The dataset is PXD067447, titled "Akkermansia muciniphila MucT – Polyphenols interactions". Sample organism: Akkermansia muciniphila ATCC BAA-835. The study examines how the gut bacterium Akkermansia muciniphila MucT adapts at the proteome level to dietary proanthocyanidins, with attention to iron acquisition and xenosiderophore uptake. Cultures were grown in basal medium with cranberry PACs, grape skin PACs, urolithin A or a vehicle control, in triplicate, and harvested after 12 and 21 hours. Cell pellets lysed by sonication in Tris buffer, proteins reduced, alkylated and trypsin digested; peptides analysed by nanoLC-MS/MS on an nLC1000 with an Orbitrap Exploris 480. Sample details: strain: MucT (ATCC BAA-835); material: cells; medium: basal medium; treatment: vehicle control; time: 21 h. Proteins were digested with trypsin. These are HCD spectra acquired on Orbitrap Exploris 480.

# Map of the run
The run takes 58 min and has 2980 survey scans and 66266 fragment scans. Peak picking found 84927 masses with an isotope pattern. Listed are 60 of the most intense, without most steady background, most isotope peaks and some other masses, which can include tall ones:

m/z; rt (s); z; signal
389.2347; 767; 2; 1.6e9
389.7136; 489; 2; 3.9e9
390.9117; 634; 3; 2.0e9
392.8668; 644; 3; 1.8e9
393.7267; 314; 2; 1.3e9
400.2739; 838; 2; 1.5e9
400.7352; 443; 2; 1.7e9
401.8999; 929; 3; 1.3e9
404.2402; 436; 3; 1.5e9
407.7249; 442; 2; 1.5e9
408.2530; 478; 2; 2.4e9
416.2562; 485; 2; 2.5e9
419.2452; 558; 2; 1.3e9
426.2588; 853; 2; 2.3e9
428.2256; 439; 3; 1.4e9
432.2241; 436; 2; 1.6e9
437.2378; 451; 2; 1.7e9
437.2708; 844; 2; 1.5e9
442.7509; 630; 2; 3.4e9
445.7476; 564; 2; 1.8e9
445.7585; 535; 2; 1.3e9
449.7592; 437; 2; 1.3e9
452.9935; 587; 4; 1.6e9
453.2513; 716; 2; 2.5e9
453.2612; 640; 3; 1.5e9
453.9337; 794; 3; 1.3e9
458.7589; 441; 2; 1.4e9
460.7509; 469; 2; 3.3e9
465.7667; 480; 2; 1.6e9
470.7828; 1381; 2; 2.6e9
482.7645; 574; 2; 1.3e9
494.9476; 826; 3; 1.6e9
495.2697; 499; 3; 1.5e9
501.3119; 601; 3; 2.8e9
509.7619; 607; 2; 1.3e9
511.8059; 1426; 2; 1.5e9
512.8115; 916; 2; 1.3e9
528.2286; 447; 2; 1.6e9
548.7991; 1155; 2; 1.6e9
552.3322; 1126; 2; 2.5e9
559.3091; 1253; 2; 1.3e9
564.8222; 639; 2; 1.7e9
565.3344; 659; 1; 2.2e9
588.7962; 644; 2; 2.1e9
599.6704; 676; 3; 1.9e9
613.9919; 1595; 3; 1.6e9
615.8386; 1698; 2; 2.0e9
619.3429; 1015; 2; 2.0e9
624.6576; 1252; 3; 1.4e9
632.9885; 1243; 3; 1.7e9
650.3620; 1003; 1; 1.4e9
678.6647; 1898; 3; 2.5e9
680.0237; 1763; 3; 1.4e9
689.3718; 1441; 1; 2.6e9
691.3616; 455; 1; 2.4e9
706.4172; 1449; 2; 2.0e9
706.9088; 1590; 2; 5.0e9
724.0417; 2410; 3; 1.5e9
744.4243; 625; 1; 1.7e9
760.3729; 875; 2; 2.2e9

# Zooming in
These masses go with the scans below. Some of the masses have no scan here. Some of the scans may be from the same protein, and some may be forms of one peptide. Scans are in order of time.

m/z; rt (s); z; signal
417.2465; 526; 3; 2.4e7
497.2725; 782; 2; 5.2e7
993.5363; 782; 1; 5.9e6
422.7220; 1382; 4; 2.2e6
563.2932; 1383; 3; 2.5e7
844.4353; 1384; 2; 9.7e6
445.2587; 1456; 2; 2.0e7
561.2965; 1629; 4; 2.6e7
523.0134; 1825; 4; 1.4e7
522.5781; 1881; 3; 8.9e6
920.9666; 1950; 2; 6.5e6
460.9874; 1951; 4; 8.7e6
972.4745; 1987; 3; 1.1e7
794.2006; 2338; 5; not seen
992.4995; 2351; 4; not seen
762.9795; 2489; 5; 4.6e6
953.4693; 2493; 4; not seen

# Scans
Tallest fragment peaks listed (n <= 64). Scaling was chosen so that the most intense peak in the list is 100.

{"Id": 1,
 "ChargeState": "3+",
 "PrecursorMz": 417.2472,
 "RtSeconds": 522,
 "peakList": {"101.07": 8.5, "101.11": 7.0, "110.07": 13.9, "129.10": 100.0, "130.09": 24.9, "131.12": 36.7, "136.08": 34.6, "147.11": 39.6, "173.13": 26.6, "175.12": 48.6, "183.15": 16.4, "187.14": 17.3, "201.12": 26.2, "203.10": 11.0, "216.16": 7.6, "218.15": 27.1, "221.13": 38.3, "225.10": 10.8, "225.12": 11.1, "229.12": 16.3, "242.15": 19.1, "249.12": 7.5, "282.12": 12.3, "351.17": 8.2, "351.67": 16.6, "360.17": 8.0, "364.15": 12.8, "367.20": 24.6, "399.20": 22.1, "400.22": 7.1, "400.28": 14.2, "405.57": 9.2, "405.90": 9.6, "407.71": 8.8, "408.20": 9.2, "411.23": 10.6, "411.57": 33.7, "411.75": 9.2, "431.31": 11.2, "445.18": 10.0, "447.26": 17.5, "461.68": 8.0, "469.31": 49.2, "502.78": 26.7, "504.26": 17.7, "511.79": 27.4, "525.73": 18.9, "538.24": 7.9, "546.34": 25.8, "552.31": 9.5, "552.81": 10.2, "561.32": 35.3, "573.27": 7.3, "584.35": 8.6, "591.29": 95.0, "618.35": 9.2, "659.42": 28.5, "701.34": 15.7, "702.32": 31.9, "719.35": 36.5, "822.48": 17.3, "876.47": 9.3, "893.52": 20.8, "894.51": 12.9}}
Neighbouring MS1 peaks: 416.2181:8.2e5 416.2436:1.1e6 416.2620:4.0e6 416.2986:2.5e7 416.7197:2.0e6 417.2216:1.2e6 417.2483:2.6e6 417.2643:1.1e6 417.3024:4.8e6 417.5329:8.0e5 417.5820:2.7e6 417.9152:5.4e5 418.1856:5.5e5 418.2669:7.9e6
Hits:
1. KVEAYLDRKK (prob. 99%)
Source protein: Uncharacterized protein (Amuc_2112, B2UPP3)
Fragment annotation:
- 129.10: y1-H2O
- 147.11: y1
- 561.32: y9^2+
- 136.08: Imm-Y
- 411.57: precursor-NH3^3+
- 659.42: y5
- 511.79: y8^2+
- 502.78: y8-H2O^2+
- 546.34: y4
- 130.09: y1-NH3
- 893.52: y7
- 447.26: y7^2+
- 822.48: y6
- 364.15: EAY internal
- 431.31: y3
- 552.81: y9-NH3^2+
- 552.31: b9^2+
- 411.75: y6^2+
- 216.16: y3^2+
- 101.11: a1

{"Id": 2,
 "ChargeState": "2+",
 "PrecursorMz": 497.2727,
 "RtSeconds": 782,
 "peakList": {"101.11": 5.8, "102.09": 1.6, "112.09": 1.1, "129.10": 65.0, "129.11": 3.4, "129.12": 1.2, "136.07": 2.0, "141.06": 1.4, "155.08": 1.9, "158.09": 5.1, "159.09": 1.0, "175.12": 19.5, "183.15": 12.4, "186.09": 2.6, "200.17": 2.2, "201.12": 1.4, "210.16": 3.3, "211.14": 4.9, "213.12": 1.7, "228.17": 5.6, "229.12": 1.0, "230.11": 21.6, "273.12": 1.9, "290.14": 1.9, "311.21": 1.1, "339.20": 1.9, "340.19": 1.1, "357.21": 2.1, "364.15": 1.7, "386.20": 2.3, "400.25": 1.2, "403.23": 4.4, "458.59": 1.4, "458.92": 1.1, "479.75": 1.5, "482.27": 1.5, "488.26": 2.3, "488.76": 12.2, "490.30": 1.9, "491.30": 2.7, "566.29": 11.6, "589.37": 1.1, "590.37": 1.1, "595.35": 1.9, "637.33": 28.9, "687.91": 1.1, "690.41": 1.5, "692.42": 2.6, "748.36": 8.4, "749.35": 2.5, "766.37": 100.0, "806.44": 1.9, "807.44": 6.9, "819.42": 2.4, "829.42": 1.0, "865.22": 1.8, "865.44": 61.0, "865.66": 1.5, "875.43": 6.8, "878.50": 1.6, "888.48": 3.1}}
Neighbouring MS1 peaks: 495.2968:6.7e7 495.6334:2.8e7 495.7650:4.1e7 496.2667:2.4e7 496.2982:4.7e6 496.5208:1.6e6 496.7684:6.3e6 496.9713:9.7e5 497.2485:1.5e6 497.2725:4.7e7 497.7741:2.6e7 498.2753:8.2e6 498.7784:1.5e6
Relative to scan 1, this peptide measures about 256.19 Da lighter. Shifted by that mass: scan 1's y3 to 175.12 (y1 here), y4 to 290.14 (y2 here), y5 to 403.23 (y3 here), y6 to 566.29 (y4 here), y7 to 637.33 (y5 here).
Hits:
1. KVEAYLDR (prob. 99%)
Source protein: Uncharacterized protein (Amuc_2112, B2UPP3)
Fragment annotation:
- 766.37: y6
- 865.44: y7
- 637.33: y5
- 175.12: y1
- 488.76: precursor-NH3^2+
- 566.29: y4
- 748.36: y6-H2O
- 101.11: a1
- 228.17: b2
- 158.09: y1-NH3
- 211.14: b2-NH3
- 403.23: y3
- 129.11: Imm-R
- 210.16: b2-H2O
- 819.42: b7
- 386.20: y3-NH3
- 200.17: a2
- 357.21: b3
- 136.07: Imm-Y
- 273.12: y2-NH3
- 290.14: y2
- 339.20: b3-H2O
- 364.15: EAY internal
- 201.12: VE-CO internal
- 112.09: Imm-R-NH3
- 340.19: b3-NH3
- 159.09: y1-NH3 isotope
- 229.12: VE internal

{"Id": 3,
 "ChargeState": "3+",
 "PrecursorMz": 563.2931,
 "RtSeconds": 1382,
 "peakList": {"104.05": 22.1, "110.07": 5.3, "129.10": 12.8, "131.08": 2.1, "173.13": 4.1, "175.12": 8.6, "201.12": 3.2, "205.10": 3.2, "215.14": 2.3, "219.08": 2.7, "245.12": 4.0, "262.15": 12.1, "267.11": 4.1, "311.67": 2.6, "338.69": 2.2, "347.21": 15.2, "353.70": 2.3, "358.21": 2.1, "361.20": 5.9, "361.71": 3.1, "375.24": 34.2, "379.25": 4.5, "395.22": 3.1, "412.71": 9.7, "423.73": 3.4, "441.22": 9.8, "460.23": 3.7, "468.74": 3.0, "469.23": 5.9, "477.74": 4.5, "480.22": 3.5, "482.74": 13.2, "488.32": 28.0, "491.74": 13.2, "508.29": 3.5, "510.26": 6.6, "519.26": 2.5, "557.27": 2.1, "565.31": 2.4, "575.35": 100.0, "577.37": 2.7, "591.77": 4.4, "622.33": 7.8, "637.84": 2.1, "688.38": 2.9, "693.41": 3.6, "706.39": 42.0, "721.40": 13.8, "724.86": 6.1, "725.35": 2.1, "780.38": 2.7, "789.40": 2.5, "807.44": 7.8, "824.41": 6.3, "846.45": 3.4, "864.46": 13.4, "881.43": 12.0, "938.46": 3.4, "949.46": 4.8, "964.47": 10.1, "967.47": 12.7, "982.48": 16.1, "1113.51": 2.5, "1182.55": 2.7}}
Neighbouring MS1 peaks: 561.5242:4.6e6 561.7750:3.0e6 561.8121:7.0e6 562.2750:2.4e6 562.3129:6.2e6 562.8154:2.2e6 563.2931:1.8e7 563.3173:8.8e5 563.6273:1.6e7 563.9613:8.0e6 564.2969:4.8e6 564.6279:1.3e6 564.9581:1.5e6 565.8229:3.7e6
Hits:
1. KLHEGGVCGTMSLISR (prob. 99%)
Source protein: Uncharacterized protein (Amuc_2112, B2UPP3)
Fragment annotation:
- 575.35: y5
- 706.39: y6
- 375.24: y3
- 488.32: y4
- 104.05: Imm-M
- 982.48: b10
- 721.40: b7
- 864.46: y8
- 482.74: b10-H2O^2+
- 491.74: b10^2+
- 967.47: y9
- 262.15: y2
- 881.43: b9
- 964.47: b10-H2O
- 441.22: b9^2+
- 412.71: b8^2+
- 175.12: y1
- 622.33: b6
- 807.44: y7
- 824.41: b8
- 110.07: Imm-H
- 949.46: y9-H2O
- 379.25: b3
- 591.77: b12-H2O^2+
- 173.13: SL-CO internal
- 267.11: HE internal
- 245.12: y2-NH3
- 693.41: a7
- 508.29: b4
- 846.45: y8-H2O
- 423.73: y8-H2O^2+
- 201.12: SL internal
- 395.22: y7-H2O^2+
- 688.38: y6-H2O
- 1182.55: b12-H2O
- 219.08: MS internal
- 311.67: b6^2+
- 1113.51: b11
- 565.31: b5
- 353.70: y6^2+
- 358.21: y3-NH3
- 557.27: b11^2+

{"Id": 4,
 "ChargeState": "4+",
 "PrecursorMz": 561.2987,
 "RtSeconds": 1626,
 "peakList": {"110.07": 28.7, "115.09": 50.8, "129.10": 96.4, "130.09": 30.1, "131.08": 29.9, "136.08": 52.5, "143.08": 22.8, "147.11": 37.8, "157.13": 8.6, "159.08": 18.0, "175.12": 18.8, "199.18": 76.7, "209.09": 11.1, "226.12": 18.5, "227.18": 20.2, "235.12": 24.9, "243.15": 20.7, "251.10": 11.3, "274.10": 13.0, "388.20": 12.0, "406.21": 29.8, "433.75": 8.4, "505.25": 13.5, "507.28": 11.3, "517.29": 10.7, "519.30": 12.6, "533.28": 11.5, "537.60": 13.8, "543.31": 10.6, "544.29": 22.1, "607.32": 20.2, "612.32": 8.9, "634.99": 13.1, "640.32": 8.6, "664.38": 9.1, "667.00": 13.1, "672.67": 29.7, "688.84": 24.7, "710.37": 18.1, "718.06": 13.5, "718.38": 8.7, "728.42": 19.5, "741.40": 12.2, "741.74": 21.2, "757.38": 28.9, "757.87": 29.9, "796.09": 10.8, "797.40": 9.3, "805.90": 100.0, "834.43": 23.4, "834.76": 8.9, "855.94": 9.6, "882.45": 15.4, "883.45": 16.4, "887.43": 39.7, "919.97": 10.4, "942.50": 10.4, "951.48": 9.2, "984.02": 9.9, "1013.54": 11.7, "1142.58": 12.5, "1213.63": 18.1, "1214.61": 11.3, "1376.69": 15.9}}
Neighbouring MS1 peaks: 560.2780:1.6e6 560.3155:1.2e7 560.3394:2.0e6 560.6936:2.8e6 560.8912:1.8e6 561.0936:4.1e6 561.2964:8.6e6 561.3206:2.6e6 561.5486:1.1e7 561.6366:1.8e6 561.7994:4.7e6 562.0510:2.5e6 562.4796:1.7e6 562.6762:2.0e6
Hits:
1. LLNKYPHYAEAYVRDYVK (prob. 99%)
Source protein: Uncharacterized protein (Amuc_2112, B2UPP3)
Fragment annotation:
- 805.90: y13^2+
- 129.10: y1-H2O
- 199.18: a2
- 136.08: Imm-Y
- 887.43: y14^2+
- 147.11: y1
- 130.09: y1-NH3
- 757.87: y12^2+ isotope
- 406.21: NKY internal
- 672.67: y16^3+
- 757.38: y12^2+
- 110.07: Imm-H
- 235.12: PH internal
- 688.84: y11^2+
- 243.15: NK internal
- 227.18: b2
- 607.32: y10^2+
- 710.37: y17^3+
- 1213.63: y10
- 1376.69: y11
- 537.60: y13^3+
- 505.25: y12^3+
- 1142.58: y9
- 1013.54: y8
- 507.28: y8^2+
- 942.50: y7
- 797.40: y13-NH3^2+
- 951.48: y15^2+
- 433.75: b7^2+

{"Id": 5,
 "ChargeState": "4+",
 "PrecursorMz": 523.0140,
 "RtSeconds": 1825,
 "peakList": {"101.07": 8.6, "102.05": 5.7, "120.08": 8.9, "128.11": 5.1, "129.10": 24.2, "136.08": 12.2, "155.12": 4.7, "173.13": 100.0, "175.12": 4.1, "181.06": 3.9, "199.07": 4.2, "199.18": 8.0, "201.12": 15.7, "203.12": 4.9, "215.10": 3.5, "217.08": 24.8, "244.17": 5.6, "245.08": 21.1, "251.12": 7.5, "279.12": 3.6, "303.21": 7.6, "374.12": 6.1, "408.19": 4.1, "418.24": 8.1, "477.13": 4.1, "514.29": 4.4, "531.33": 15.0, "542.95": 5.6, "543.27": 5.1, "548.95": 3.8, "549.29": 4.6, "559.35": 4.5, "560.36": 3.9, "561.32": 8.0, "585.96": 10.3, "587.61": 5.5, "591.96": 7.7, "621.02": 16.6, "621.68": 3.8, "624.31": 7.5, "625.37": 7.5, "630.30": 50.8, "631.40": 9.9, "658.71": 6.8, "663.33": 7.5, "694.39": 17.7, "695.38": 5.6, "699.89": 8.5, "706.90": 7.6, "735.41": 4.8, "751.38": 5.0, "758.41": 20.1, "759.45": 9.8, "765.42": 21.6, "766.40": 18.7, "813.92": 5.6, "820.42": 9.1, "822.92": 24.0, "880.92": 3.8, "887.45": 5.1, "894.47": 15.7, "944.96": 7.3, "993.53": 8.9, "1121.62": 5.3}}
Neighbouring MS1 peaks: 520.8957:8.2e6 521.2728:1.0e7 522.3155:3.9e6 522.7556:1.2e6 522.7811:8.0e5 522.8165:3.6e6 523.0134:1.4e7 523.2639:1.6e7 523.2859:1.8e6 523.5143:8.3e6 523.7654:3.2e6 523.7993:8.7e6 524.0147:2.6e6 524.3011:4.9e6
Hits:
1. TVDEECYKKVEAYLDRK (prob. 99%)
Source protein: Uncharacterized protein (Amuc_2112, B2UPP3)
Fragment annotation:
- 173.13: a2
- 630.30: y15^3+
- 217.08: DE-CO internal
- 129.10: y1-H2O
- 822.92: y13^2+
- 765.42: y6
- 245.08: DE internal
- 758.41: y12^2+
- 694.39: y5
- 201.12: b2
- 894.47: y7
- 531.33: y4
- 136.08: Imm-Y
- 993.53: y8
- 418.24: y3
- 561.32: y9^2+
- 591.96: y14^3+
- 706.90: y11^2+
- 303.21: y2
- 663.33: y16^3+
- 625.37: y10^2+
- 944.96: y15^2+
- 374.12: DEE internal
- 102.05: Imm-E
- 813.92: y13-H2O^2+
- 1121.62: y9
- 887.45: y14^2+
- 549.29: y13^3+ isotope
- 514.29: y4-NH3
- 477.13: DEEC internal
- 548.95: y13^3+
- 215.10: VD internal

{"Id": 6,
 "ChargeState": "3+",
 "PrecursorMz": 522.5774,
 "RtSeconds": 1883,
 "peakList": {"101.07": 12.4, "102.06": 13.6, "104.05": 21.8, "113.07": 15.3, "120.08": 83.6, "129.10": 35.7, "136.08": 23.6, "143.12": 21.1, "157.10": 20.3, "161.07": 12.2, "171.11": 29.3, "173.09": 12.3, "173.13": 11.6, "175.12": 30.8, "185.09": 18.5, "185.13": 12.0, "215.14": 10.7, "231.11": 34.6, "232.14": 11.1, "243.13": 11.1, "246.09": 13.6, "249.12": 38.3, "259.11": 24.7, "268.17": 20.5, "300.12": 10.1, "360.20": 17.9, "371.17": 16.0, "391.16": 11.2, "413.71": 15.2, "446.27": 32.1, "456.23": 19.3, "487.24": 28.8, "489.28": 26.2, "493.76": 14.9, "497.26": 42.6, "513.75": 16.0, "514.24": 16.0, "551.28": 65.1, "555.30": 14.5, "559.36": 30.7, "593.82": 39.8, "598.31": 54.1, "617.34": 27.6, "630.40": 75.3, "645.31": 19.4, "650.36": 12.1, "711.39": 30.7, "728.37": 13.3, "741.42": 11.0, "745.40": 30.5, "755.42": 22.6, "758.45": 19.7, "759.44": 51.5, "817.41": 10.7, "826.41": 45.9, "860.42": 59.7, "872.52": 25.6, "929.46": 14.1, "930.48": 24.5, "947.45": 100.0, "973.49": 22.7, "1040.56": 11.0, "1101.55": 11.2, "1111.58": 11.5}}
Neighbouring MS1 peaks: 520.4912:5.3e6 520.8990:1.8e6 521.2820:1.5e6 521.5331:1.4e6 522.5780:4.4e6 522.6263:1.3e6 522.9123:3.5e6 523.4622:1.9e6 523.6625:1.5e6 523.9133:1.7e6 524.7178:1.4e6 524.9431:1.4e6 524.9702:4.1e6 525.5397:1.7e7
Hits:
1. EFGMGAFDLTHQGR (prob. 99%)
Source protein: Uncharacterized protein (Amuc_2112, B2UPP3)
Fragment annotation:
- 120.08: Imm-F
- 551.28: y10^2+
- 598.31: y5
- 826.41: y7
- 497.26: y4
- 249.12: a2
- 175.12: y1
- 711.39: y6
- 487.24: y8^2+
- 259.11: b2-H2O
- 973.49: y8
- 104.05: Imm-M
- 645.31: y12^2+
- 360.20: y3
- 413.71: y7^2+
- 246.09: GMG internal
- 102.06: a1
- 101.07: Imm-Q
- 391.16: GAFD internal
- 1101.55: y10
- 232.14: y2

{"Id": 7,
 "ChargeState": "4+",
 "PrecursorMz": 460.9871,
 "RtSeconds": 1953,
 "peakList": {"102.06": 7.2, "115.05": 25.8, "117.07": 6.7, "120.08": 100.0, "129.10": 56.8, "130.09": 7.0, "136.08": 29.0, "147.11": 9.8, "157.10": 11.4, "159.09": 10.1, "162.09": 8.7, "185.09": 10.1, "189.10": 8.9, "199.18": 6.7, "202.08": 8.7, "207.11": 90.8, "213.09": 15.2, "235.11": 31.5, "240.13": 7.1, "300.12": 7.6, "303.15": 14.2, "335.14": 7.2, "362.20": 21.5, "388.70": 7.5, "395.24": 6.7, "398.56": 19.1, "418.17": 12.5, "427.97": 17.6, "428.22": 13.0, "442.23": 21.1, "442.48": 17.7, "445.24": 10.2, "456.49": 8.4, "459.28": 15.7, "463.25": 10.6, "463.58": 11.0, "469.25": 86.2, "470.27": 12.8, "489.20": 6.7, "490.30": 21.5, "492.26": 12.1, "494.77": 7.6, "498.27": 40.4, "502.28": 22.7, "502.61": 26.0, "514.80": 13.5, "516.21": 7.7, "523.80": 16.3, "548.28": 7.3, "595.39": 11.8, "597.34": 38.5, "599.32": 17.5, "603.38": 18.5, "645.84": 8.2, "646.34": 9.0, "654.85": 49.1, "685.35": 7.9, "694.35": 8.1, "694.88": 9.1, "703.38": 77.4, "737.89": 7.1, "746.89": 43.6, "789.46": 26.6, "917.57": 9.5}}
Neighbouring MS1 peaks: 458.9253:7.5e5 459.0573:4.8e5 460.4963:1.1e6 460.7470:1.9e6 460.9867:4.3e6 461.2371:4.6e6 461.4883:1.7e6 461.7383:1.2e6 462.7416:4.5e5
Hits:
1. GGSFSPDFEKWLKNTK (prob. 99%)
Source protein: Uncharacterized protein (Amuc_2112, B2UPP3)
Fragment annotation:
- 120.08: Imm-F
- 207.11: SF-CO internal
- 469.25: y11^3+
- 703.38: y11^2+
- 129.10: y1-H2O
- 654.85: y10^2+
- 746.89: y12^2+
- 498.27: y12^3+
- 597.34: y9^2+
- 235.11: SF internal
- 789.46: y6
- 115.05: b2
- 362.20: y3
- 490.30: y4
- 398.56: y9^3+
- 603.38: y5
- 523.80: y8^2+
- 459.28: y7^2+
- 213.09: PD internal
- 514.80: y8-H2O^2+
- 418.17: b5-H2O
- 157.10: SP-CO internal
- 185.09: SP internal
- 159.09: Imm-W
- 147.11: y1
- 646.34: y10-NH3^2+
- 202.08: b3
- 456.49: precursor-H2O^4+
- 645.84: y10-H2O^2+
- 300.12: SPD internal
- 102.06: Imm-E
- 737.89: y12-H2O^2+
- 130.09: y1-NH3
- 489.20: PDFE internal
- 395.24: y6^2+

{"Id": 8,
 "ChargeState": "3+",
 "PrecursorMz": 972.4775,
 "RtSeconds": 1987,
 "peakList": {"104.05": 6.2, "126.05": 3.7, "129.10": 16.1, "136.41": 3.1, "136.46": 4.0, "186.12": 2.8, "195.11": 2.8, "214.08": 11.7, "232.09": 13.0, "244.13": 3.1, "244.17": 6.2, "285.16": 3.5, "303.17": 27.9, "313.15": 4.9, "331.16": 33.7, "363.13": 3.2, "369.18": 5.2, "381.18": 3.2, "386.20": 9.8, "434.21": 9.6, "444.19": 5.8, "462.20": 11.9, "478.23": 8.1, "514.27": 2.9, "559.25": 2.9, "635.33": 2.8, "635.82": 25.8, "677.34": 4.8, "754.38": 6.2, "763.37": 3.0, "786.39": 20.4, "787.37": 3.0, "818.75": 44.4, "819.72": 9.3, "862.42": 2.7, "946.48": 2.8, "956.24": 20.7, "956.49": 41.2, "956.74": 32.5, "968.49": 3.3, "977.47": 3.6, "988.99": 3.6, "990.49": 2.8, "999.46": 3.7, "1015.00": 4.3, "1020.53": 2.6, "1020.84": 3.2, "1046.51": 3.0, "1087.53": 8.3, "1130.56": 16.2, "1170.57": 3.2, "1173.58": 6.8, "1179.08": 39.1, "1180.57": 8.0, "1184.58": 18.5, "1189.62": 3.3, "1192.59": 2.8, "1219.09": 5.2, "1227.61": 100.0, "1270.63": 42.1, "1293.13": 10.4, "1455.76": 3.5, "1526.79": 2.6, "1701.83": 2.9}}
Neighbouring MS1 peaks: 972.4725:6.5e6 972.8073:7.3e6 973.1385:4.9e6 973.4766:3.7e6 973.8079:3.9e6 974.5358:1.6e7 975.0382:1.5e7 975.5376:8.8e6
Hits:
1. SSGVMPPPADLYC(pam)AGKPPVNWYGNAPR (prob. 70%)
Source protein: Uncharacterized protein (Amuc_2112, B2UPP3), if the peptide is right
Fragment annotation:
- 1227.61: y22^2+
- 1270.63: y11
- 1179.08: y21^2+
- 331.16: b4
- 303.17: a4
- 635.82: y11^2+
- 1130.56: y20^2+
- 232.09: b3
- 462.20: b5
- 214.08: b3-H2O
- 1293.13: y23^2+
- 434.21: a5
- 478.23: PPPAD internal
- 1173.58: y10
- 104.05: Imm-M
- 444.19: b5-H2O
- 1219.09: y22-NH3^2+
- 313.15: b4-H2O
- 677.34: y6
- 977.47: y8
- 988.99: y17^2+
- 1455.76: y13
- 381.18: PPAD internal
- 1170.57: y21-NH3^2+
- 244.13: SGV internal
- 1046.51: y18^2+
- 559.25: b6
- 514.27: y5
- 195.11: PP internal
- 186.12: GK internal
- 1526.79: y14

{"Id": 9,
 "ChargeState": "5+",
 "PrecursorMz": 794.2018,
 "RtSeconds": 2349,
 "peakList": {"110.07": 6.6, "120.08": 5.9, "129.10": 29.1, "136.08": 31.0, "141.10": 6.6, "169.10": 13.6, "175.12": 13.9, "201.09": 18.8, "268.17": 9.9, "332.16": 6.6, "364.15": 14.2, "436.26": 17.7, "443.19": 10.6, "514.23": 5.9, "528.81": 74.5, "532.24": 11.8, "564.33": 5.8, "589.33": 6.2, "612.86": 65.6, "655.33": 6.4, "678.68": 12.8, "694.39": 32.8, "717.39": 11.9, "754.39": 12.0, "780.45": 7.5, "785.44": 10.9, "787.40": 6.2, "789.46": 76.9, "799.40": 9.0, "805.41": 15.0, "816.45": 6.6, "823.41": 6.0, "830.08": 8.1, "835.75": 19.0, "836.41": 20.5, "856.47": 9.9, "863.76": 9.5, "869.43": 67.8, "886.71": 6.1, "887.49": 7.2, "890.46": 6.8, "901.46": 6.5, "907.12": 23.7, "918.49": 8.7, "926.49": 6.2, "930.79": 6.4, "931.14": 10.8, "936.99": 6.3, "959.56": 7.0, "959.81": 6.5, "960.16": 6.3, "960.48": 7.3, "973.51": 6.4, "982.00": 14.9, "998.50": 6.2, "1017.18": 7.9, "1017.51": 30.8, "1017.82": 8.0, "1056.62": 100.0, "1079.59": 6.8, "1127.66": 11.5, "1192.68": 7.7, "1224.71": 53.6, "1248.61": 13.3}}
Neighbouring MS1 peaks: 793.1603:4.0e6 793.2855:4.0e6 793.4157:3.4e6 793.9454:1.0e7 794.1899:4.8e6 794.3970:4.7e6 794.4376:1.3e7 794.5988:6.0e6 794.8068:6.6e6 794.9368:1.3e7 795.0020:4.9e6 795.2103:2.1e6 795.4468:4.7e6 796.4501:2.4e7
Hits:
1. KYPTVSEIGDSAITEDNLAGFLHEYMYRHGQLRR (prob. 90%)
Source protein: Uncharacterized protein (Amuc_2112, B2UPP3)
Fragment annotation:
- 869.43: y21^3+
- 136.08: Imm-Y
- 1017.51: y16^2+
- 907.12: y22^3+
- 835.75: y20^3+
- 805.41: b7
- 982.00: y15^2+
- 175.12: y1
- 1248.61: b12
- 678.68: y16^3+
- 754.39: y18^3+
- 918.49: b8
- 1017.18: y26^3+
- 110.07: Imm-H
- 959.81: y24^3+
- 901.46: b8-NH3
- 589.33: b5
- 787.40: b7-H2O
- 823.41: y12^2+
- 120.08: Imm-F
Probably mixed in: EAYPAPGIPVIFSAR, charge 2, m/z 794.44; its peaks: b2 201.09, b3 364.15, b5 532.24, y7 789.46, b8 799.40, y9 959.56, y10 1056.62, y11 1127.66, y12 1224.71

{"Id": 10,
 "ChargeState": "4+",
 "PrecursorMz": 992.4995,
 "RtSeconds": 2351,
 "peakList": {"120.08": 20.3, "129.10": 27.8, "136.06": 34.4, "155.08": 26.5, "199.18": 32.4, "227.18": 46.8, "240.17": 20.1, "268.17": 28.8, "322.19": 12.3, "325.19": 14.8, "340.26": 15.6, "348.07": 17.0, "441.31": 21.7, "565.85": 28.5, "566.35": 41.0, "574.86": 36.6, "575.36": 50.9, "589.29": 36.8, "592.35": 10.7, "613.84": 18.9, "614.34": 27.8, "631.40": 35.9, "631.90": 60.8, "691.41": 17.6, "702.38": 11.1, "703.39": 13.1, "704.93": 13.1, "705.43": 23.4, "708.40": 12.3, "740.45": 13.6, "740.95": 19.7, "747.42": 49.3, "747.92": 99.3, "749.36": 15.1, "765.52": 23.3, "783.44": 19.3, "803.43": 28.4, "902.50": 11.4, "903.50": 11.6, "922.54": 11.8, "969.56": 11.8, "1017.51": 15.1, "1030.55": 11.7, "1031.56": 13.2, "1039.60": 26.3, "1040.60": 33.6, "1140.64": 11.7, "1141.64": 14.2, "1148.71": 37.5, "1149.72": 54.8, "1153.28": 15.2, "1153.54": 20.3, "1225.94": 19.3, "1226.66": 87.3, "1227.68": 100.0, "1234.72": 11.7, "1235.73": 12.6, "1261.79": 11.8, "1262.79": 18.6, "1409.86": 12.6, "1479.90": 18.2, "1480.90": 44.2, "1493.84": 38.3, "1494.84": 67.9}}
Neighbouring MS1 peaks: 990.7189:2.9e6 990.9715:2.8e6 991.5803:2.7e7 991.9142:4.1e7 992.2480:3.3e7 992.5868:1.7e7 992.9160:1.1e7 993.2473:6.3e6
Hits:
1. KYPTVSEIGDSAITEDNLAGFLHEYMYRHGQLRR (prob. 60%)
Source protein: Uncharacterized protein (Amuc_2112, B2UPP3), if the peptide is right
Fragment annotation:
- 589.29: b11^2+
- 120.08: Imm-F
- 1225.94: y32^3+
- 1017.51: y16^2+
- 922.54: y7
Probably mixed in: IIITPKVPASQIFAPGLPVQVTIKDQQA, charge 3, m/z 991.58; its peaks: b2 227.18, b3 340.26, b4 441.31, y6 702.38, b7 765.52, y7 803.43, y8 902.50, y9 1030.55, b11 1148.71, b12 1261.79, b14 1479.90, y14 1493.84

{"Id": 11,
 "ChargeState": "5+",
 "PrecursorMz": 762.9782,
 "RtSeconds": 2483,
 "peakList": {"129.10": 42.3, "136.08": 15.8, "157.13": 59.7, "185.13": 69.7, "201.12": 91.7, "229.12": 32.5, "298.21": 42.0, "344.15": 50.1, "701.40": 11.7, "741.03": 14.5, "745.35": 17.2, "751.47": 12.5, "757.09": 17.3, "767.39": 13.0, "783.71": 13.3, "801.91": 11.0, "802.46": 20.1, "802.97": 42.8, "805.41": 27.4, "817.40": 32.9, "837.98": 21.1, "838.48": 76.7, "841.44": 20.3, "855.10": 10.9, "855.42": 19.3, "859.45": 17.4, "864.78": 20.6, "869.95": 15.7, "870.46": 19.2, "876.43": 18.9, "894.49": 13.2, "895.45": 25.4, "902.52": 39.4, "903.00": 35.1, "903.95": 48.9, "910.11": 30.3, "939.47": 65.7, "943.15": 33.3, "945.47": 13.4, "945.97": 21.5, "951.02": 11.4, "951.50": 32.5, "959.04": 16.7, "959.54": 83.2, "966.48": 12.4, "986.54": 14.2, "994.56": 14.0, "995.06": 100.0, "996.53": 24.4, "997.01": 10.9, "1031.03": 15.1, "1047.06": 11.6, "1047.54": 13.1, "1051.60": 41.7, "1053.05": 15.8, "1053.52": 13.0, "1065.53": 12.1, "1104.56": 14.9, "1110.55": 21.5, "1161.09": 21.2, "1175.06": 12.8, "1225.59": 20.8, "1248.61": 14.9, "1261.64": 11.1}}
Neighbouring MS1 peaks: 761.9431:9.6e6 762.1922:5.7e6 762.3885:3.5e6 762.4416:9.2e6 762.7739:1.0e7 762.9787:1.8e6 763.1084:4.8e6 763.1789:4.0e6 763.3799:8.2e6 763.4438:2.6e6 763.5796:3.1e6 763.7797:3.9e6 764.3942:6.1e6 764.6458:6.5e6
Compared with scan 9, the neutral mass is about 156.12 Da lighter. Shared peaks include that scan's b7 and b12. Moved by the same mass, divided by the ion's charge: that scan's y12^2+ to 745.35 (y11^2+ here), y15^2+ to 903.95 (y14^2+ here), y16^2+ to 939.47 (y15^2+ here), y20^3+ to 783.71 (y19^3+ here), y21^3+ to 817.40 (y20^3+ here).
Hits:
1. KYPTVSEIGDSAITEDNLAGFLHEYMYRHGQLR (prob. 90%)
Source protein: Uncharacterized protein (Amuc_2112, B2UPP3)
Fragment annotation:
- 939.47: y15^2+
- 903.95: y14^2+
- 817.40: y20^3+
- 805.41: b7
- 895.45: y14-NH3^2+
- 1110.55: y18^2+
- 1225.59: y20^2+
- 745.35: y11^2+
- 1053.05: y17^2+
- 136.08: Imm-Y
- 1248.61: b12
- 783.71: y19^3+
- 1175.06: y19^2+
- 801.91: y12^2+
- 855.10: y21^3+

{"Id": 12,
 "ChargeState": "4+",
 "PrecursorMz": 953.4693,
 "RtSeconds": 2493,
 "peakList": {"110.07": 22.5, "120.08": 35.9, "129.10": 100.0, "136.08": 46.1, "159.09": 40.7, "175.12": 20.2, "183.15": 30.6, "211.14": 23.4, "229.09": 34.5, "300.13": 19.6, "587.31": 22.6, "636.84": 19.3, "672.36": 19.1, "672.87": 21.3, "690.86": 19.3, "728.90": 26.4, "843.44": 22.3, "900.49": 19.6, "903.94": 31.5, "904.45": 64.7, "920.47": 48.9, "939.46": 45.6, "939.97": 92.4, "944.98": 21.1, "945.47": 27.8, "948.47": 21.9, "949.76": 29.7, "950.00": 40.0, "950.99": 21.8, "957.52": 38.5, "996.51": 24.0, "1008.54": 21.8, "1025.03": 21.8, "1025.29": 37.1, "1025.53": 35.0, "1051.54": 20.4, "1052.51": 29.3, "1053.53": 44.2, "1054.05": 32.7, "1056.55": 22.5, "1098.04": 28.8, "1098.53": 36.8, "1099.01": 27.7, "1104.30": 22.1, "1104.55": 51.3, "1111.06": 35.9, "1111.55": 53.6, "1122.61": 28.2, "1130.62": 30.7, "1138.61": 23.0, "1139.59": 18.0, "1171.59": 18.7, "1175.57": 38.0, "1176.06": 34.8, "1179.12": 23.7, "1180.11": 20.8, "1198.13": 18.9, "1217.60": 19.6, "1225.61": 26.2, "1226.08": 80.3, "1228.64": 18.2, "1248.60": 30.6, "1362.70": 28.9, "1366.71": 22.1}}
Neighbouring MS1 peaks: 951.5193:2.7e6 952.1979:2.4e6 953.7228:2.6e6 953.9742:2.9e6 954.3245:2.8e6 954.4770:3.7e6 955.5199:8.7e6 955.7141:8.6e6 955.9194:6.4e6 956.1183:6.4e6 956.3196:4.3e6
The same neutral mass as scan 11, in a different charge state and at about the same time. Recurring here: that scan's b12, y14^2+, y15^2+ and y20^2+.
Hits:
1. KYPTVSEIGDSAITEDNLAGFLHEYMYRHGQLR (prob. 60%)
Source protein: Uncharacterized protein (Amuc_2112, B2UPP3), if the peptide is right
Fragment annotation:
- 939.97: y15^2+ isotope
- 904.45: y14^2+ isotope
- 136.08: Imm-Y
- 939.46: y15^2+
- 957.52: b9-H2O
- 120.08: Imm-F
- 903.94: y14^2+
- 1248.60: b12
- 1225.61: y20^2+
- 110.07: Imm-H
- 175.12: y1
- 900.49: b8-H2O

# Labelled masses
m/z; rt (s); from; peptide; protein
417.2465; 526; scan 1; KVEAYLDRKK; Uncharacterized protein (B2UPP3)
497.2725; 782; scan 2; KVEAYLDR; Uncharacterized protein (B2UPP3)
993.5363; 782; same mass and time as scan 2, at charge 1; KVEAYLDR; Uncharacterized protein (B2UPP3)
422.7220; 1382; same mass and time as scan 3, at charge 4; KLHEGGVCGTMSLISR; Uncharacterized protein (B2UPP3)
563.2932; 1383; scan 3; KLHEGGVCGTMSLISR; Uncharacterized protein (B2UPP3)
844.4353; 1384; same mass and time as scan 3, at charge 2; KLHEGGVCGTMSLISR; Uncharacterized protein (B2UPP3)
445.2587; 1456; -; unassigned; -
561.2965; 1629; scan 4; LLNKYPHYAEAYVRDYVK; Uncharacterized protein (B2UPP3)
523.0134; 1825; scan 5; TVDEECYKKVEAYLDRK; Uncharacterized protein (B2UPP3)
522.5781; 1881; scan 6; EFGMGAFDLTHQGR; Uncharacterized protein (B2UPP3)
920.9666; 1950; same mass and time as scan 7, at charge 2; GGSFSPDFEKWLKNTK; Uncharacterized protein (B2UPP3)
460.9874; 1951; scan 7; GGSFSPDFEKWLKNTK; Uncharacterized protein (B2UPP3)
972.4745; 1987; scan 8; SSGVMPPPADLYC(pam)AGKPPVNWYGNAPR (uncertain); Uncharacterized protein (B2UPP3), if the peptide is right
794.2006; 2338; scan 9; KYPTVSEIGDSAITEDNLAGFLHEYMYRHGQLRR; Uncharacterized protein (B2UPP3)
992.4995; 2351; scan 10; KYPTVSEIGDSAITEDNLAGFLHEYMYRHGQLRR (uncertain); Uncharacterized protein (B2UPP3), if the peptide is right
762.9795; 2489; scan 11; KYPTVSEIGDSAITEDNLAGFLHEYMYRHGQLR; Uncharacterized protein (B2UPP3)
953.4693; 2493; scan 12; KYPTVSEIGDSAITEDNLAGFLHEYMYRHGQLR (uncertain); Uncharacterized protein (B2UPP3), if the peptide is right

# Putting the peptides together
- Scans 1, 2, 3, 4, 5, 6, 7, 9 and 11: 9 peptides of Uncharacterized protein (Amuc_2112, B2UPP3). These scans cover residues 264-281, 284-299, 347-360, 400-417, 427-460 and 570-585 of its 969 residues. Scans 8, 10 and 12 may belong here too.